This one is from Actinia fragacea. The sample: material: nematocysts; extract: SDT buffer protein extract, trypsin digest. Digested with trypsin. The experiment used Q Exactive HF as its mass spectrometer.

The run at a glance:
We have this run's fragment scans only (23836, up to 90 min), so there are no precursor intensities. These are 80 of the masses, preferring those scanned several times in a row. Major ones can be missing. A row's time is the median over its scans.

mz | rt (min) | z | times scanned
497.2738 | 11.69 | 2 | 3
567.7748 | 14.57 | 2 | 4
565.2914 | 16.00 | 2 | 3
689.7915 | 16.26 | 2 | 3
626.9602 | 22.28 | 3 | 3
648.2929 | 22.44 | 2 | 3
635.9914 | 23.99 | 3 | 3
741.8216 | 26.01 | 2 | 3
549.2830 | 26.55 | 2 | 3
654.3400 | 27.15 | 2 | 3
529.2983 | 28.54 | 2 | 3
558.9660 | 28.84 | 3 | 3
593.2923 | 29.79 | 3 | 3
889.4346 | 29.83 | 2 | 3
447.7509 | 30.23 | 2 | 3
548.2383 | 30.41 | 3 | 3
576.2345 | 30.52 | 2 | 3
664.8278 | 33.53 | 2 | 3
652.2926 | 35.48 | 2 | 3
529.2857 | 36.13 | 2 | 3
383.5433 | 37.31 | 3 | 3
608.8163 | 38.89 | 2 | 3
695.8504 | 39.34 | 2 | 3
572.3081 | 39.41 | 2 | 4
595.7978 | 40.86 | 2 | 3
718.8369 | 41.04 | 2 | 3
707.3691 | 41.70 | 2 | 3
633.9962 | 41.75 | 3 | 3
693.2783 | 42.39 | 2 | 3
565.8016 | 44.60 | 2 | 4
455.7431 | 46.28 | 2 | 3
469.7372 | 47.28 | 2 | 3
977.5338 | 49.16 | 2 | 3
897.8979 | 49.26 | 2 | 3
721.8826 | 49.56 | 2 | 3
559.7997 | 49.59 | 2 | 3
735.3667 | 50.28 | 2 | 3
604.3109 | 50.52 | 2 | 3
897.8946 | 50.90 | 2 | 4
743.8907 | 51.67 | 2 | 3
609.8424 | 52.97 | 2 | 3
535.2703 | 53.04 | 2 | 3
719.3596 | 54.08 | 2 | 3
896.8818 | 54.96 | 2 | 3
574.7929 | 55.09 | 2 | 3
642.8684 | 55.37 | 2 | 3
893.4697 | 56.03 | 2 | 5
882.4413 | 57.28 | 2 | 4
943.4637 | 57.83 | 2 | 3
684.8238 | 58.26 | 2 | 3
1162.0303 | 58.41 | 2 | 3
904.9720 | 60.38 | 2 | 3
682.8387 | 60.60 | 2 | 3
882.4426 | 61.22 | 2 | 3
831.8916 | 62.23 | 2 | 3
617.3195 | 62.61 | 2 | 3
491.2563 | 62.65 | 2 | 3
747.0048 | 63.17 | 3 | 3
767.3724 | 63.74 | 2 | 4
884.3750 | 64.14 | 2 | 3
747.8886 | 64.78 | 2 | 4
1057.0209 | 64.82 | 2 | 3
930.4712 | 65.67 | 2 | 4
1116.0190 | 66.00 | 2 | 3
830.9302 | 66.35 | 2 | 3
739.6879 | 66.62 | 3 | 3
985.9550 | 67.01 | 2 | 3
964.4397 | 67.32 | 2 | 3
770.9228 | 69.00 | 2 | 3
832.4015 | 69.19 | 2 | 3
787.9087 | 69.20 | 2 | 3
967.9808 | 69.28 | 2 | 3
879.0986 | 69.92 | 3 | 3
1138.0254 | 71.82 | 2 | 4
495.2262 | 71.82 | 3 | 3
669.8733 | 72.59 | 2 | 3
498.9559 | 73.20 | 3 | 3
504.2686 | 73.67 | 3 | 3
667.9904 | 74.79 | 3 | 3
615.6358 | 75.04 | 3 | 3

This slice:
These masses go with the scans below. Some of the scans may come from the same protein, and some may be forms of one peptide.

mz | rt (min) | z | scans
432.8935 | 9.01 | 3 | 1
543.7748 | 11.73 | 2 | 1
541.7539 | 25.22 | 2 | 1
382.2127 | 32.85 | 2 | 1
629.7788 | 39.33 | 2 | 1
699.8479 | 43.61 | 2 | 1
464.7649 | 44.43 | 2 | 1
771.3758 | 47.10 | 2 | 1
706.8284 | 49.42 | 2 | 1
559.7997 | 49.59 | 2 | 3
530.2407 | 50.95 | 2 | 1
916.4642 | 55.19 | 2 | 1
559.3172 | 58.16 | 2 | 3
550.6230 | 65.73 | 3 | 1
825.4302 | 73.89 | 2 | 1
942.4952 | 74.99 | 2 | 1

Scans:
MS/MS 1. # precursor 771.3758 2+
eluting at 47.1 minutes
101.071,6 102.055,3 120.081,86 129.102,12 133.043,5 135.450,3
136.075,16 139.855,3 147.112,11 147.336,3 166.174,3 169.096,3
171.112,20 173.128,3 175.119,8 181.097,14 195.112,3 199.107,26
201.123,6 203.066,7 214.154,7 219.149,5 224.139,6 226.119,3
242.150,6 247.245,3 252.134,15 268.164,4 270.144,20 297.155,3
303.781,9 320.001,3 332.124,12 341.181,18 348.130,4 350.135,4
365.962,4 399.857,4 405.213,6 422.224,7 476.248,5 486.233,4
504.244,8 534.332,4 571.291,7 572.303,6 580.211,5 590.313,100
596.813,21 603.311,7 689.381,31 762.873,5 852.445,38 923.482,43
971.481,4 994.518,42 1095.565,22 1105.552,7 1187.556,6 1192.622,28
Ion assignments: 147.112 -> y1; 422.224 -> y4; 590.313 -> y6; 689.381 -> y7; 852.445 -> y8; 923.482 -> y9; 994.518 -> y10; 1095.565 -> y11; 1192.622 -> y12; 596.813 -> y12++; 203.066 -> b2; 350.135 -> b3; 129.102 -> y1-H2O; 572.303 -> y6-H2O; 332.124 -> b3-H2O; 169.096 -> int. PA; 171.112 -> int. PT-CO; 181.097 -> int. PT-H2O; 199.107 -> int. PT; 252.134 -> int. PTA-H2O; 268.164 -> int. VPA; 270.144 -> int. PTA; 341.181 -> int. PTAA; 405.213 -> int. AAYV; 504.244 -> int. PTAAY; 603.311 -> int. PTAAYV; 120.081 -> immonium F; 136.075 -> immonium Y
Call: DSFPTAAYVPASSTK
Match confidence: confident

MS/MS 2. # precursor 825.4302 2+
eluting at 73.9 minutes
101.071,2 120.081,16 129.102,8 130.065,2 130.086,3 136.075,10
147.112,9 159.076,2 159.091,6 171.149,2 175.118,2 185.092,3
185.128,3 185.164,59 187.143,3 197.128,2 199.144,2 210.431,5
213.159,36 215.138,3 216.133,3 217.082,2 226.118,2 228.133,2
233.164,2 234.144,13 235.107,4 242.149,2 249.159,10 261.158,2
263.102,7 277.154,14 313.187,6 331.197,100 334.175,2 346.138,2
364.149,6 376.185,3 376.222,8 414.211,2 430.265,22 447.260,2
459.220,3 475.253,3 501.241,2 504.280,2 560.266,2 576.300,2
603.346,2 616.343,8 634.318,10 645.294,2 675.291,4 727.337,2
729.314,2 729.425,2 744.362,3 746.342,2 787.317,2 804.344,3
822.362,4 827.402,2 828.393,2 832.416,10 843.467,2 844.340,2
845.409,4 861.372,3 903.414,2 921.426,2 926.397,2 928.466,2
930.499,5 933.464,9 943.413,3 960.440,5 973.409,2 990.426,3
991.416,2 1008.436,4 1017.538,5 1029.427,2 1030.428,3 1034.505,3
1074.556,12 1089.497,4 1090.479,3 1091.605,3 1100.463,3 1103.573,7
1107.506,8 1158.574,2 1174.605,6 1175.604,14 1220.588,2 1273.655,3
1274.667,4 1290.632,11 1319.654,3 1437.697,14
Ion assignments: 147.112 -> y1; 234.144 -> y2; 331.197 -> y3; 430.265 -> y4; 616.343 -> y5; 729.425 -> y6; 843.467 -> y7; 930.499 -> y8; 1017.538 -> y9; 1074.556 -> y10; 1175.604 -> y11; 1290.632 -> y12; 1437.697 -> y13; 213.159 -> b2; 475.253 -> b4; 576.300 -> b5; 921.426 -> b9; 1034.505 -> b10; 1220.588 -> b11; 1319.654 -> b12; 129.102 -> y1-H2O; 130.086 -> y1-NH3; 216.133 -> y2-H2O; 313.187 -> y3-H2O; 1158.574 -> y11-NH3; 903.414 -> b9-H2O; 185.164 -> a2; 447.260 -> a4; 159.076 -> int. TG; 185.092 -> int. PS; 197.128 -> int. VP; 217.082 -> int. DT; 228.133 -> int. NL; 233.164 -> int. IF-CO; 235.107 -> int. FD-CO; 261.158 -> int. IF; 263.102 -> int. FD; 346.138 -> int. FDT-H2O; 364.149 -> int. FDT; 376.185 -> int. IFD; 414.211 -> int. NLW; 501.241 -> int. SNLW; 120.081 -> immonium F; 159.091 -> immonium W
Call: VIFDTGSSNLWVPSK
Match confidence: confident

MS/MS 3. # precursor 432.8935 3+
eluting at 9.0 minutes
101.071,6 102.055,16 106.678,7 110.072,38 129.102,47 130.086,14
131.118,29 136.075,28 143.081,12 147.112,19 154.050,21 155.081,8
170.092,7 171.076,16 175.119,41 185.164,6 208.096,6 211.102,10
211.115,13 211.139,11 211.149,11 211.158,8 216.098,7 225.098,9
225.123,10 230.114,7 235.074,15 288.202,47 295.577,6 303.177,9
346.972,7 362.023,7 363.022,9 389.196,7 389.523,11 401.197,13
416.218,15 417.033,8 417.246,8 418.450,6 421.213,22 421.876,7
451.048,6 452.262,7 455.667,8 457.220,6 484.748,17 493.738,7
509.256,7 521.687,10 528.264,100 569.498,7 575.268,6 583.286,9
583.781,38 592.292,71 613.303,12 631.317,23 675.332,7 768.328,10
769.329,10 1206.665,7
Ion assignments: 175.119 -> y1; 288.202 -> y2; 417.246 -> y3; 675.332 -> y5; 416.218 -> y6++; 484.748 -> y7++; 528.264 -> y8++; 592.292 -> y9++; 583.286 -> y9-H2O++; 583.781 -> y9-NH3++; 225.123 -> b2-NH3; 216.098 -> int. QS; 225.098 -> int. SH; 509.256 -> int. QSHR; 101.071 -> immonium Q; 102.055 -> immonium E; 110.072 -> immonium H
Call: LQSHREEEIR
Match confidence: confident

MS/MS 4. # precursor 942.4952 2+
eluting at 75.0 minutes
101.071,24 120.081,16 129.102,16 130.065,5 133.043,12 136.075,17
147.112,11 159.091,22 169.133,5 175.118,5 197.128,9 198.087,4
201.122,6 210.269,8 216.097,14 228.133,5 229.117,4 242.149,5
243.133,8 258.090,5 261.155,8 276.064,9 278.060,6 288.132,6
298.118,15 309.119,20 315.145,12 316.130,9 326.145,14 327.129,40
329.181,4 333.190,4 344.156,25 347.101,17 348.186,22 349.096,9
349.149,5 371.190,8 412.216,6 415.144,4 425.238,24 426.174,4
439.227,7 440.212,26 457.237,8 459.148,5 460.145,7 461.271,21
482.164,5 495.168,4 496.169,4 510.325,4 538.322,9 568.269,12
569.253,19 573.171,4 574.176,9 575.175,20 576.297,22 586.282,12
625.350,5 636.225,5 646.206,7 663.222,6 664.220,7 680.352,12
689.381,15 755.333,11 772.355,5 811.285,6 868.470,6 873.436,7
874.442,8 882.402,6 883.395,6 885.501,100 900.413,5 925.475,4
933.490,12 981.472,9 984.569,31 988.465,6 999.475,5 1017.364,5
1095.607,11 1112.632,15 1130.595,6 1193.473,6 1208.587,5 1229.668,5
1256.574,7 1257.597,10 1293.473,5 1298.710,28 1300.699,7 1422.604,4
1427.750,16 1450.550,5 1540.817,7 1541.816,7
Ion assignments: 147.112 -> y1; 261.155 -> y2; 348.186 -> y3; 461.271 -> y4; 576.297 -> y5; 689.381 -> y6; 885.501 -> y8; 984.569 -> y9; 1112.632 -> y10; 1298.710 -> y11; 1427.750 -> y12; 1540.817 -> y13; 216.097 -> b2; 344.156 -> b3; 457.237 -> b4; 586.282 -> b5; 772.355 -> b6; 900.413 -> b7; 999.475 -> b8; 129.102 -> y1-H2O; 868.470 -> y8-NH3; 1095.607 -> y10-NH3; 198.087 -> b2-H2O; 326.145 -> b3-H2O; 327.129 -> b3-NH3; 439.227 -> b4-H2O; 440.212 -> b4-NH3; 568.269 -> b5-H2O; 569.253 -> b5-NH3; 755.333 -> b6-NH3; 882.402 -> b7-H2O; 883.395 -> b7-NH3; 981.472 -> b8-H2O; 101.071 -> a1; 933.490 -> p-H2O++; 169.133 -> int. VP-CO; 197.128 -> int. VP; 201.122 -> int. IS; 228.133 -> int. QV; 229.117 -> int. ID; 242.149 -> int. QL; 243.133 -> int. LE; 288.132 -> int. EW-CO; 298.118 -> int. EW-H2O; 315.145 -> int. WQ; 316.130 -> int. EW; 329.181 -> int. SQL; 371.190 -> int. QLE; 425.238 -> int. PVID; 538.322 -> int. PVIDI; 625.350 -> int. PVIDIS; 159.091 -> immonium W; 1541.816 -> y13 13C
Call: QSQLEWQVPVIDISNK
Match confidence: confident

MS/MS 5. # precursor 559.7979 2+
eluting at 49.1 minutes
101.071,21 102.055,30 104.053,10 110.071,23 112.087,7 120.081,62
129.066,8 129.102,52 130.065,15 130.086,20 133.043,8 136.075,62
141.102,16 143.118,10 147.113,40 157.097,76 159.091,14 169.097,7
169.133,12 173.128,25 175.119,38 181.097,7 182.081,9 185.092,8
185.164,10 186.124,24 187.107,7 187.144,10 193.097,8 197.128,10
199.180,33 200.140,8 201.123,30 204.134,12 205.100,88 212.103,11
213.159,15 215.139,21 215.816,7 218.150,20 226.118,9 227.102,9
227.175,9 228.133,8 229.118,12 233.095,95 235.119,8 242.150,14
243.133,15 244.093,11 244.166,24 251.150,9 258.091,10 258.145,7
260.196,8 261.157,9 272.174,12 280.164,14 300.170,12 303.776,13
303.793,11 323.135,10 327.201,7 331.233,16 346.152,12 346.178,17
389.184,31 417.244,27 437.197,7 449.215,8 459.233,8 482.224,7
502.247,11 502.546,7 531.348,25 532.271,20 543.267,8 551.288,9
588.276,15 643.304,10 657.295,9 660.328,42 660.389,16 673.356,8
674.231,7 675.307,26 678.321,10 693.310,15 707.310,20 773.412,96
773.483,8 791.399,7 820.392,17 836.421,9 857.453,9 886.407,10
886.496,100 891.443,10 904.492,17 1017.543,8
Ion assignments: 175.119 -> y1; 417.244 -> y3; 532.271 -> y4; 660.328 -> y5; 773.412 -> y6; 886.496 -> y7; 1017.543 -> y8; 233.095 -> b2; 346.178 -> b3; 643.304 -> y5-NH3; 205.100 -> a2; 551.288 -> p-NH3++; 101.071 -> immonium Q; 102.055 -> immonium E; 104.053 -> immonium M; 112.087 -> immonium R-NH3
Call: TMILQDIER
Match confidence: confident

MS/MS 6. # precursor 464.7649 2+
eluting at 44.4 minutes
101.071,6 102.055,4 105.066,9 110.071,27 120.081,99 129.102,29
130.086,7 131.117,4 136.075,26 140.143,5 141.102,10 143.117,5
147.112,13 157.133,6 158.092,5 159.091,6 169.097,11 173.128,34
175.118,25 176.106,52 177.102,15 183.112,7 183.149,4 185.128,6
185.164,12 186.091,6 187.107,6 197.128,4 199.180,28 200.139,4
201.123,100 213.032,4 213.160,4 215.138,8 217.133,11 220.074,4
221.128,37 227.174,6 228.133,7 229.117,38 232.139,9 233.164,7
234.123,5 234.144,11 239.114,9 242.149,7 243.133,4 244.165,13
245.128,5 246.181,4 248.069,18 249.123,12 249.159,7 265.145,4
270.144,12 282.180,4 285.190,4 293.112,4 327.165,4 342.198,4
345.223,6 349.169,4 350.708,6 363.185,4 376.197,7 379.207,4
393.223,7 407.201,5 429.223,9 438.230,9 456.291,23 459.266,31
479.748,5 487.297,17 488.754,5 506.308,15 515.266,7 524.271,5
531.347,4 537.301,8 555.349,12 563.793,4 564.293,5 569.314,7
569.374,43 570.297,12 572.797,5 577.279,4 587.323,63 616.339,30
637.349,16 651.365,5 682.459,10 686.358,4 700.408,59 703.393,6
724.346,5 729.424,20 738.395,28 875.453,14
Ion assignments: 175.118 -> y1; 232.139 -> y2; 345.223 -> y3; 459.266 -> y4; 587.323 -> y5; 700.408 -> y6; 350.708 -> y6++; 229.117 -> b2; 342.198 -> b3; 158.092 -> y1-NH3; 570.297 -> y5-NH3; 201.123 -> a2; 101.071 -> immonium Q
Call: DLIQNLGR
Match confidence: confident
Looks chimeric with: FTPATHTMLAFR, charge 3, m/z 464.91; its peaks: 249.123 -> b2; 393.223 -> y3; 506.308 -> y4; 637.349 -> y5; 738.395 -> y6; 875.453 -> y7

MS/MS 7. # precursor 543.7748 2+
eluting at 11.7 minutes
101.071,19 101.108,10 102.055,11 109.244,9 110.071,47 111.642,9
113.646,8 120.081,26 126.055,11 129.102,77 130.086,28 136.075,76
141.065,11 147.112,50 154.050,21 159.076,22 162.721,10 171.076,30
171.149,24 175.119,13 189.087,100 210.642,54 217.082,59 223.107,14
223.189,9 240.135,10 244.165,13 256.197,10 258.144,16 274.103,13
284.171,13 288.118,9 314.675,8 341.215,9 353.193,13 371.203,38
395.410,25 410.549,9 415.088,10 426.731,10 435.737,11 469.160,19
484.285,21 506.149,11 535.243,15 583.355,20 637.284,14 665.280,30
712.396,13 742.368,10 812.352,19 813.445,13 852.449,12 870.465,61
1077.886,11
Ion assignments: 147.112 -> y1; 284.171 -> y2; 371.203 -> y3; 484.285 -> y4; 583.355 -> y5; 712.396 -> y6; 813.445 -> y7; 870.465 -> y8; 435.737 -> y8++; 217.082 -> b2; 274.103 -> b3; 129.102 -> y1-H2O; 130.086 -> y1-NH3; 353.193 -> y3-H2O; 852.449 -> y8-H2O; 426.731 -> y8-H2O++; 189.087 -> a2; 141.065 -> int. GT-H2O; 159.076 -> int. GT; 288.118 -> int. EGT; 101.108 -> immonium K; 102.055 -> immonium E; 110.071 -> immonium H
Call: SEGTEVISHK
Match confidence: confident

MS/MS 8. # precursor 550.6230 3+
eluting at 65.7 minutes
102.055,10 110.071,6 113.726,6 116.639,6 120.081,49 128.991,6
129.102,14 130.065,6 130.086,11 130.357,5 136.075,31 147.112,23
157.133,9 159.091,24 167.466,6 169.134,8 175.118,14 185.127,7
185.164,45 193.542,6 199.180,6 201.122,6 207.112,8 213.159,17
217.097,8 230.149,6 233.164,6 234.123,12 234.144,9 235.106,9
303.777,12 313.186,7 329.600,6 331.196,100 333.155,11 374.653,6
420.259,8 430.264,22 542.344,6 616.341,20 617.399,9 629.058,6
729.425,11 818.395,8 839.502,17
Same neutral mass as scan 2, in a different charge state, but 8 min earlier. Shared peaks include that scan's b2, y1, y2, y3, y4, y5 and y6.
Ion assignments: 147.112 -> y1; 234.144 -> y2; 331.196 -> y3; 430.264 -> y4; 616.341 -> y5; 729.425 -> y6; 213.159 -> b2; 129.102 -> y1-H2O; 130.086 -> y1-NH3; 313.186 -> y3-H2O; 185.164 -> a2; 120.081 -> immonium F; 159.091 -> immonium W
Call: VIFDTGSSNLWVPSK
Match confidence: confident

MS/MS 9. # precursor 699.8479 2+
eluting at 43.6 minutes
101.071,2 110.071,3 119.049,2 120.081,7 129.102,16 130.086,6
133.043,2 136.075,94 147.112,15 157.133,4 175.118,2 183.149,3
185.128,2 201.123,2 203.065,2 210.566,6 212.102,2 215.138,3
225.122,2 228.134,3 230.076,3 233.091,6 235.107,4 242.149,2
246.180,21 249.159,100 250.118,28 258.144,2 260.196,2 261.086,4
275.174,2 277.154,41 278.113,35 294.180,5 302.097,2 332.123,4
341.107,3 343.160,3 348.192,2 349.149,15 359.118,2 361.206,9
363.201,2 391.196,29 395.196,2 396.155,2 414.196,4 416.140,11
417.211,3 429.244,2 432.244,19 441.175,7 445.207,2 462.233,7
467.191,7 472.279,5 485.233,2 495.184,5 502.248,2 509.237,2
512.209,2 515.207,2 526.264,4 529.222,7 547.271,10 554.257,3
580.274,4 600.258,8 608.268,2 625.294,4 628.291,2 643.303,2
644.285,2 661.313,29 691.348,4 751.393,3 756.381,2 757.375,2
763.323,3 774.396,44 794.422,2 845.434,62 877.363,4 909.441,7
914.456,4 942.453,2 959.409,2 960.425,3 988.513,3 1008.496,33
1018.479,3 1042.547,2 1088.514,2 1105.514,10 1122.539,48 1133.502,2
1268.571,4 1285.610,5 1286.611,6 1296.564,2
Ion assignments: 147.112 -> y1; 246.180 -> y2; 361.206 -> y3; 432.244 -> y4; 547.271 -> y5; 661.313 -> y6; 774.396 -> y7; 845.434 -> y8; 1008.496 -> y9; 1122.539 -> y10; 1285.610 -> y11; 643.303 -> y11++; 277.154 -> b2; 391.196 -> b3; 554.257 -> b4; 625.294 -> b5; 129.102 -> y1-H2O; 130.086 -> y1-NH3; 644.285 -> y6-NH3; 756.381 -> y7-H2O; 757.375 -> y7-NH3; 1105.514 -> y10-NH3; 1268.571 -> y11-NH3; 608.268 -> b5-NH3; 249.159 -> a2; 363.201 -> a3; 526.264 -> a4; 157.133 -> int. AL-CO; 185.128 -> int. AL; 228.134 -> int. LN; 230.076 -> int. ND; 235.107 -> int. YA; 250.118 -> int. YN-CO; 278.113 -> int. YN; 302.097 -> int. DAD; 343.160 -> int. LND; 348.192 -> int. YAL; 349.149 -> int. NYA; 414.196 -> int. ALND; 416.140 -> int. NDAD; 441.175 -> int. YNY; 462.233 -> int. NYAL; 512.209 -> int. YNYA; 136.075 -> immonium Y; 1286.611 -> y11 13C
Call: LYNYALNDADVK
Match confidence: confident

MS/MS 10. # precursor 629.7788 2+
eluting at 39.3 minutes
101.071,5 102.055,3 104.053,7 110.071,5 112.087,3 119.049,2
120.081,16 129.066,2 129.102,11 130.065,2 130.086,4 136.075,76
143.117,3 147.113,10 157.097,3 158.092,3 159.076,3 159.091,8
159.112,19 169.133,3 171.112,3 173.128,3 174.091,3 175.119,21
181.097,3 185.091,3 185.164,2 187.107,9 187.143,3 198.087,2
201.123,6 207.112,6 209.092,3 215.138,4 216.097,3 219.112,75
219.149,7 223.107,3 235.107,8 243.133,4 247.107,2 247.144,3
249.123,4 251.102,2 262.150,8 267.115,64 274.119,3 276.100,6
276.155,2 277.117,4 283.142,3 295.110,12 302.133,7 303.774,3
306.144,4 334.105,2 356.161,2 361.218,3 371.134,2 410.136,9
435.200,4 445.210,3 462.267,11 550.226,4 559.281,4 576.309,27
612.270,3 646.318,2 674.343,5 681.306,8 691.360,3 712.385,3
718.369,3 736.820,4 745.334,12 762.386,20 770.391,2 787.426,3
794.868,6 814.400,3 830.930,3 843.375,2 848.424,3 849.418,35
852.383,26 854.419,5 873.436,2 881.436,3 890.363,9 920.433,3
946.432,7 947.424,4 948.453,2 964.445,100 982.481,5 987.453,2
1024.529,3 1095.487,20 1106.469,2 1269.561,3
Ion assignments: 175.119 -> y1; 262.150 -> y2; 361.218 -> y3; 462.267 -> y4; 576.309 -> y5; 762.386 -> y6; 849.418 -> y7; 964.445 -> y8; 1095.487 -> y9; 295.110 -> b2; 410.136 -> b3; 158.092 -> y1-NH3; 559.281 -> y5-NH3; 946.432 -> y8-H2O; 947.424 -> y8-NH3; 267.115 -> a2; 159.112 -> int. VS-CO; 173.128 -> int. TV-CO; 187.107 -> int. VS; 198.087 -> int. NT-H2O; 201.123 -> int. TV; 216.097 -> int. NT; 274.119 -> int. SW; 334.105 -> int. MDS; 104.053 -> immonium M; 112.087 -> immonium R-NH3; 136.075 -> immonium Y; 159.091 -> immonium W
Call: YMDSWNTVSR
Match confidence: confident
Looks chimeric with: SFAVYAATATEK, charge 2, m/z 629.82; its peaks: 147.113 -> y1; 235.107 -> b2; 276.155 -> y2; 306.144 -> b3; 691.360 -> y7; 854.419 -> y8; 1024.529 -> y10

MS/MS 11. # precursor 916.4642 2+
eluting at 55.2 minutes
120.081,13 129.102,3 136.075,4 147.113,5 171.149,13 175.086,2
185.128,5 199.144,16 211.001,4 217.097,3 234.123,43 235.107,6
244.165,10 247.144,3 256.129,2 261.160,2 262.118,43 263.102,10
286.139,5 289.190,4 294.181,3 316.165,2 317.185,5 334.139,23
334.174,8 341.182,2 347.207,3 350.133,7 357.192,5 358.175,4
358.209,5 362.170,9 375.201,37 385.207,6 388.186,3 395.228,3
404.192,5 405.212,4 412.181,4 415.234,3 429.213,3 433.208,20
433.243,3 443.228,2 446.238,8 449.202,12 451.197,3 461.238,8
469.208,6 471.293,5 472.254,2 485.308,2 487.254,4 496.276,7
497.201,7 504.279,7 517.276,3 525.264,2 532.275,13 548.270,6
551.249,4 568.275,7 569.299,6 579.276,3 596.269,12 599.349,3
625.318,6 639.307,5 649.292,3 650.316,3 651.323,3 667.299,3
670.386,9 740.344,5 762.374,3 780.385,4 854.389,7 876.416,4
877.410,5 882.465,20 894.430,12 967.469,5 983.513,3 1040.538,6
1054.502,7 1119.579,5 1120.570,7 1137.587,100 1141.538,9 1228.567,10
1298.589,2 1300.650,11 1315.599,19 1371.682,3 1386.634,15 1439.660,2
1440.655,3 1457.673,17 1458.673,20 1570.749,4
Ion assignments: -
Call: not identified

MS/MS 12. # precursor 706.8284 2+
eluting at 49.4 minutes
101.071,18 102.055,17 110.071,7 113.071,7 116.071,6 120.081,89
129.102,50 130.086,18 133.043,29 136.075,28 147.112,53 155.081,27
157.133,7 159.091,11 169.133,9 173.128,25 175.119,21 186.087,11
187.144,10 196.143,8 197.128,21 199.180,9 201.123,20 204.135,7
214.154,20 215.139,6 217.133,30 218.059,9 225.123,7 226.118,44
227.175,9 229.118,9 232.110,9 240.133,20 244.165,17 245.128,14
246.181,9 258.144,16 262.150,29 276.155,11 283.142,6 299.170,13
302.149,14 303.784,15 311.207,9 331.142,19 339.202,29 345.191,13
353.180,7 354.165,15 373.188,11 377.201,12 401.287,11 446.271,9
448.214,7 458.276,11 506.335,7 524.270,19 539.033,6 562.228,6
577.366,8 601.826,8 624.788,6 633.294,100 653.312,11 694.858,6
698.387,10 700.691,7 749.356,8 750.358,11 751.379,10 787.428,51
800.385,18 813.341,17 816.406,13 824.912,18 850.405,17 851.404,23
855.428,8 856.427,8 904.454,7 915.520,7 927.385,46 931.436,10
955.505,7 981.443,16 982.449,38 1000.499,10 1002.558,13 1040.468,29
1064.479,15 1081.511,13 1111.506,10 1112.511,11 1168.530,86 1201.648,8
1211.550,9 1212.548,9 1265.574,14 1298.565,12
Ion assignments: 147.112 -> y1; 276.155 -> y2; 377.201 -> y3; 524.270 -> y4; 653.312 -> y5; 813.341 -> y6; 927.385 -> y7; 1040.468 -> y8; 1111.506 -> y9; 1168.530 -> y10; 1265.574 -> y11; 633.294 -> y11++; 245.128 -> b2; 302.149 -> b3; 373.188 -> b4; 129.102 -> y1-H2O; 130.086 -> y1-NH3; 258.144 -> y2-H2O; 217.133 -> a2; 345.191 -> a4; 226.118 -> int. PGA; 299.170 -> int. ALN; 339.202 -> int. PGAL; 102.055 -> immonium E; 120.081 -> immonium F; 133.043 -> immonium C(cam); 1112.511 -> y9 13C
Call: FPGALNC(+57.02)EFTEK
Match confidence: confident
Looks chimeric with: IGC(+57.02)VMTGMIADSR, charge 2, m/z 705.83; its peaks: 175.119 -> y1; 262.150 -> y2; 331.142 -> b3; 448.214 -> y4; 749.356 -> y7; 850.405 -> y8; 981.443 -> y9

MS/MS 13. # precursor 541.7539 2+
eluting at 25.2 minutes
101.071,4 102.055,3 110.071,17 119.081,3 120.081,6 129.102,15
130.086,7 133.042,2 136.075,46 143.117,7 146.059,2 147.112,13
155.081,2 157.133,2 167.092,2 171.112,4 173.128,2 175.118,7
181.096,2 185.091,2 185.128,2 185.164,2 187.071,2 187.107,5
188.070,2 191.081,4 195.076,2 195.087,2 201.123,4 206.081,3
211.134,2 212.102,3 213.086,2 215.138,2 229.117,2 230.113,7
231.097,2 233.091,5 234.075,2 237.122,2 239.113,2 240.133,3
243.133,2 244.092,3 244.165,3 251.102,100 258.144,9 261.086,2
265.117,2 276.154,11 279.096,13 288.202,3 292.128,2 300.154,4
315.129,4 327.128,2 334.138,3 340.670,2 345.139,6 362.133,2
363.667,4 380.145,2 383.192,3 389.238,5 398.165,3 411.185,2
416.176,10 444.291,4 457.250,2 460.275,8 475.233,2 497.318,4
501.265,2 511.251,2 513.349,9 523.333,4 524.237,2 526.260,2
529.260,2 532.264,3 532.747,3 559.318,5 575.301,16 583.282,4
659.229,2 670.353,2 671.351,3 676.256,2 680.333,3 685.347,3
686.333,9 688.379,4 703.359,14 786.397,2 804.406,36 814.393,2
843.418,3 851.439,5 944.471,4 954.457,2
Ion assignments: 147.112 -> y1; 276.154 -> y2; 389.238 -> y3; 460.275 -> y4; 575.301 -> y5; 703.359 -> y6; 804.406 -> y7; 279.096 -> b2; 380.145 -> b3; 129.102 -> y1-H2O; 130.086 -> y1-NH3; 258.144 -> y2-H2O; 685.347 -> y6-H2O; 686.333 -> y6-NH3; 786.397 -> y7-H2O; 475.233 -> y8-H2O++; 261.086 -> b2-H2O; 362.133 -> b3-H2O; 676.256 -> b6-H2O; 251.102 -> a2; 532.747 -> p-H2O++; 157.133 -> int. AI-CO; 185.128 -> int. AI; 187.071 -> int. DA; 212.102 -> int. TQ-H2O; 215.138 -> int. IE-CO; 230.113 -> int. TQ; 237.122 -> int. YT-CO; 243.133 -> int. IE; 244.092 -> int. QD; 265.117 -> int. YT; 300.154 -> int. DAI; 315.129 -> int. QDA; 327.128 -> int. TQD-H2O; 345.139 -> int. TQD; 416.176 -> int. TQDA; 101.071 -> immonium Q; 102.055 -> immonium E; 136.075 -> immonium Y
Call: DYTQDAIEK
Match confidence: confident

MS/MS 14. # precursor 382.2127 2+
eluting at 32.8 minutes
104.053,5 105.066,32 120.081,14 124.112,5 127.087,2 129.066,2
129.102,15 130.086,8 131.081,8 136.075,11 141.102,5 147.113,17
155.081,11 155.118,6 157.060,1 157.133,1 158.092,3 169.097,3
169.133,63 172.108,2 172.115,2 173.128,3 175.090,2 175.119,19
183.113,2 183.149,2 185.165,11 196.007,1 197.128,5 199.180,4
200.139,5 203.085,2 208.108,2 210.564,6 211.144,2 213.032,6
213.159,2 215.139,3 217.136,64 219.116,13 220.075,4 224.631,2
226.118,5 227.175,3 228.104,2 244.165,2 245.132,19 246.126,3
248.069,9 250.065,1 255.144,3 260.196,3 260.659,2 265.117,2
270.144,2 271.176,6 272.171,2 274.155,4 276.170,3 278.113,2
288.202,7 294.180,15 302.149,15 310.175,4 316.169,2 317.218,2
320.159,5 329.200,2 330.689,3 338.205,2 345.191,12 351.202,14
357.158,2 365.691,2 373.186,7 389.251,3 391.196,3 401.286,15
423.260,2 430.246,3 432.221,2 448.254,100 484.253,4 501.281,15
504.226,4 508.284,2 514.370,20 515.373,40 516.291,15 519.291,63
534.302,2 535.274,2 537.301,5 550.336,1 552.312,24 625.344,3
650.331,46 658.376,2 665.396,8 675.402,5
Ion assignments: 147.113 -> y1; 294.180 -> y2; 351.202 -> y3; 448.254 -> y4; 224.631 -> y4++; 519.291 -> y5; 650.331 -> y6; 245.132 -> b2; 316.169 -> b3; 129.102 -> y1-H2O; 130.086 -> y1-NH3; 276.170 -> y2-H2O; 430.246 -> y4-H2O; 217.136 -> a2; 226.118 -> int. APG; 302.149 -> int. PGF; 357.158 -> int. MAPG; 373.186 -> int. APGF; 104.053 -> immonium M; 120.081 -> immonium F
Call: IMAPGFK
Match confidence: confident

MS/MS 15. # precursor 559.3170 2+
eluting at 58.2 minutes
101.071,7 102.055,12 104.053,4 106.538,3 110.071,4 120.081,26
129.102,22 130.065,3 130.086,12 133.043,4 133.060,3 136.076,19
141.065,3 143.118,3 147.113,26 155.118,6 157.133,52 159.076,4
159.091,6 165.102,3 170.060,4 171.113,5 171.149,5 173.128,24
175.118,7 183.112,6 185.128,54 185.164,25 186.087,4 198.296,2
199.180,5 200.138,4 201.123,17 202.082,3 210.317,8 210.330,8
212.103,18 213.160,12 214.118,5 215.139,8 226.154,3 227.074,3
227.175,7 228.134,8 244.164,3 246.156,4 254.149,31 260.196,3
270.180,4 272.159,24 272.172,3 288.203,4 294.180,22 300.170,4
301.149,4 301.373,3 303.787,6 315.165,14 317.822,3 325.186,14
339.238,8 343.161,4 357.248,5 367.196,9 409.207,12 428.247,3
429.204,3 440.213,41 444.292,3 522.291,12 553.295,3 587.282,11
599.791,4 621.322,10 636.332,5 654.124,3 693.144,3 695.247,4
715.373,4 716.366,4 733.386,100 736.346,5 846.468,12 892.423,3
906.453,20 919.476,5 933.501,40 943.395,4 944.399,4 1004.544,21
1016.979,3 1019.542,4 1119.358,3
Ion assignments: 147.113 -> y1; 294.180 -> y2; 409.207 -> y3; 522.291 -> y4; 636.332 -> y5; 733.386 -> y6; 367.196 -> y6++; 846.468 -> y7; 933.501 -> y8; 1004.544 -> y9; 185.128 -> b2; 272.159 -> b3; 129.102 -> y1-H2O; 130.086 -> y1-NH3; 715.373 -> y6-H2O; 716.366 -> y6-NH3; 254.149 -> b3-H2O; 157.133 -> a2; 244.164 -> a3; 141.065 -> int. AS-H2O; 159.076 -> int. AS; 173.128 -> int. SL-CO; 183.112 -> int. SL-H2O; 200.138 -> int. NI-CO; 201.123 -> int. SL; 212.103 -> int. PN; 228.134 -> int. NI; 325.186 -> int. LPN; 343.161 -> int. NID; 440.213 -> int. PNID; 587.282 -> int. PNIDF; 120.081 -> immonium F
Call: IASLPNIDFK
Match confidence: confident

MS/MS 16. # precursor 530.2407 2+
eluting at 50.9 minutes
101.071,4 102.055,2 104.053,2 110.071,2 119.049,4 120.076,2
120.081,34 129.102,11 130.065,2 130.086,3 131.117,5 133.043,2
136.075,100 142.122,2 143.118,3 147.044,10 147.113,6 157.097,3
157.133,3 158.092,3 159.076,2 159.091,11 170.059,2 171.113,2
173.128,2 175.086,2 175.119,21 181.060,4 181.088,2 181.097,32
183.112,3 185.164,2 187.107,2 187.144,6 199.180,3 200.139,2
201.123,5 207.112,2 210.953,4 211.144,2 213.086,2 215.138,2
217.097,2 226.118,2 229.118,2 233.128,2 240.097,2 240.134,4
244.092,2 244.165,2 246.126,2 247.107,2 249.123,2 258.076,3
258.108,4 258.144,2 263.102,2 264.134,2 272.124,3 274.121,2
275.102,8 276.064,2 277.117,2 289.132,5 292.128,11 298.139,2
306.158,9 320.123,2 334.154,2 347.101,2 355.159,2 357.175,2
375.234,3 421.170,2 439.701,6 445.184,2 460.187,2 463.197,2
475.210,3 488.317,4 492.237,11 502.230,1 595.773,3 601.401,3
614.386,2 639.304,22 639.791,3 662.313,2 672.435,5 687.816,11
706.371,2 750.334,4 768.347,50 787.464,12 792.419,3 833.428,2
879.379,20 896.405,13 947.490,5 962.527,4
Ion assignments: 175.119 -> y1; 306.158 -> y2; 492.237 -> y3; 639.304 -> y4; 768.347 -> y5; 896.405 -> y6; 292.128 -> b2; 421.170 -> b3; 158.092 -> y1-NH3; 289.132 -> y2-NH3; 475.210 -> y3-NH3; 750.334 -> y5-H2O; 879.379 -> y6-NH3; 439.701 -> y6-H2O++; 274.121 -> b2-H2O; 275.102 -> b2-NH3; 264.134 -> a2; 240.097 -> int. QE-H2O; 249.123 -> int. EF-CO; 258.108 -> int. QE; 277.117 -> int. EF; 334.154 -> int. FW; 445.184 -> int. EFW-H2O; 463.197 -> int. EFW; 101.071 -> immonium Q; 102.055 -> immonium E; 104.053 -> immonium M; 120.081 -> immonium F; 136.075 -> immonium Y; 159.091 -> immonium W
Call: YQEFWMR
Match confidence: confident

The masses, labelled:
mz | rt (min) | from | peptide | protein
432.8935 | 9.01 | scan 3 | LQSHREEEIR | Enoyl-CoA delta isomerase 1, mitochondrial (A0A6P8HUE9)
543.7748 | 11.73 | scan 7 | SEGTEVISHK | Coatomer subunit delta (A0A6P8H2C2)
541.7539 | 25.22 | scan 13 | DYTQDAIEK | Enoyl-CoA delta isomerase 1, mitochondrial (A0A6P8HUE9)
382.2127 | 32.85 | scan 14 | IMAPGFK | Enoyl-CoA delta isomerase 1, mitochondrial (A0A6P8HUE9)
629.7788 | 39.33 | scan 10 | YMDSWNTVSR | Mitochondrial import inner membrane translocase subunit (A0A6P8IT84)
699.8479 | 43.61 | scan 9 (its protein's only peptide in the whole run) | LYNYALNDADVK | Uncharacterized protein LOC116307243 (A0A6P8J8A0) (rests on one peptide)
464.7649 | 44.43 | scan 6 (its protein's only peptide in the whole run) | DLIQNLGR | EH domain-binding protein 1-like isoform X1 (A0A6P8HTM4) (rests on one peptide)
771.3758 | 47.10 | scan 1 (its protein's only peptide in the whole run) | DSFPTAAYVPASSTK | Thioredoxin domain-containing protein 16-like (A0A6P8IN64) (rests on one peptide)
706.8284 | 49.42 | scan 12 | FPGALNC(+57.02)EFTEK | 2-oxoisovalerate dehydrogenase subunit alpha (A0A6P8IXV6)
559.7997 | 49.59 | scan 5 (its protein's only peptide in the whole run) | TMILQDIER | tubulin-glutamate carboxypeptidase (A0A6P8HZL5) (rests on one peptide)
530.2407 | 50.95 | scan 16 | YQEFWMR | Enoyl-CoA delta isomerase 1, mitochondrial (A0A6P8HUE9)
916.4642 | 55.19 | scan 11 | unlabelled | -
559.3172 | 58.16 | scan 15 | IASLPNIDFK | Lysosomal aspartic protease-like (A0A6P8H8V3)
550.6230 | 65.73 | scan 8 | VIFDTGSSNLWVPSK | Lysosomal aspartic protease-like (A0A6P8H8V3)
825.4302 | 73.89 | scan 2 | VIFDTGSSNLWVPSK | Lysosomal aspartic protease-like (A0A6P8H8V3)
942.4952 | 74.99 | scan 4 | QSQLEWQVPVIDISNK | Coatomer subunit delta (A0A6P8H2C2)

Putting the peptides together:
- Scans 2, 8 and 15: 2 peptides of Lysosomal aspartic protease-like (LOC116286470, A0A6P8H8V3, Actinia tenebrosa). These scans cover residues 86-100 and 312-321 of its 390 residues.
- Scans 3, 13, 14 and 16: 4 peptides of Enoyl-CoA delta isomerase 1, mitochondrial (LOC116295374, A0A6P8HUE9, Actinia tenebrosa). These scans cover residues 123-129, 160-166, 259-268 and 277-285 of its 304 residues.
- Scans 4 and 7: 2 peptides of Coatomer subunit delta (LOC116287257, A0A6P8H2C2, Actinia tenebrosa). These scans cover residues 251-260 and 439-454 of its 515 residues.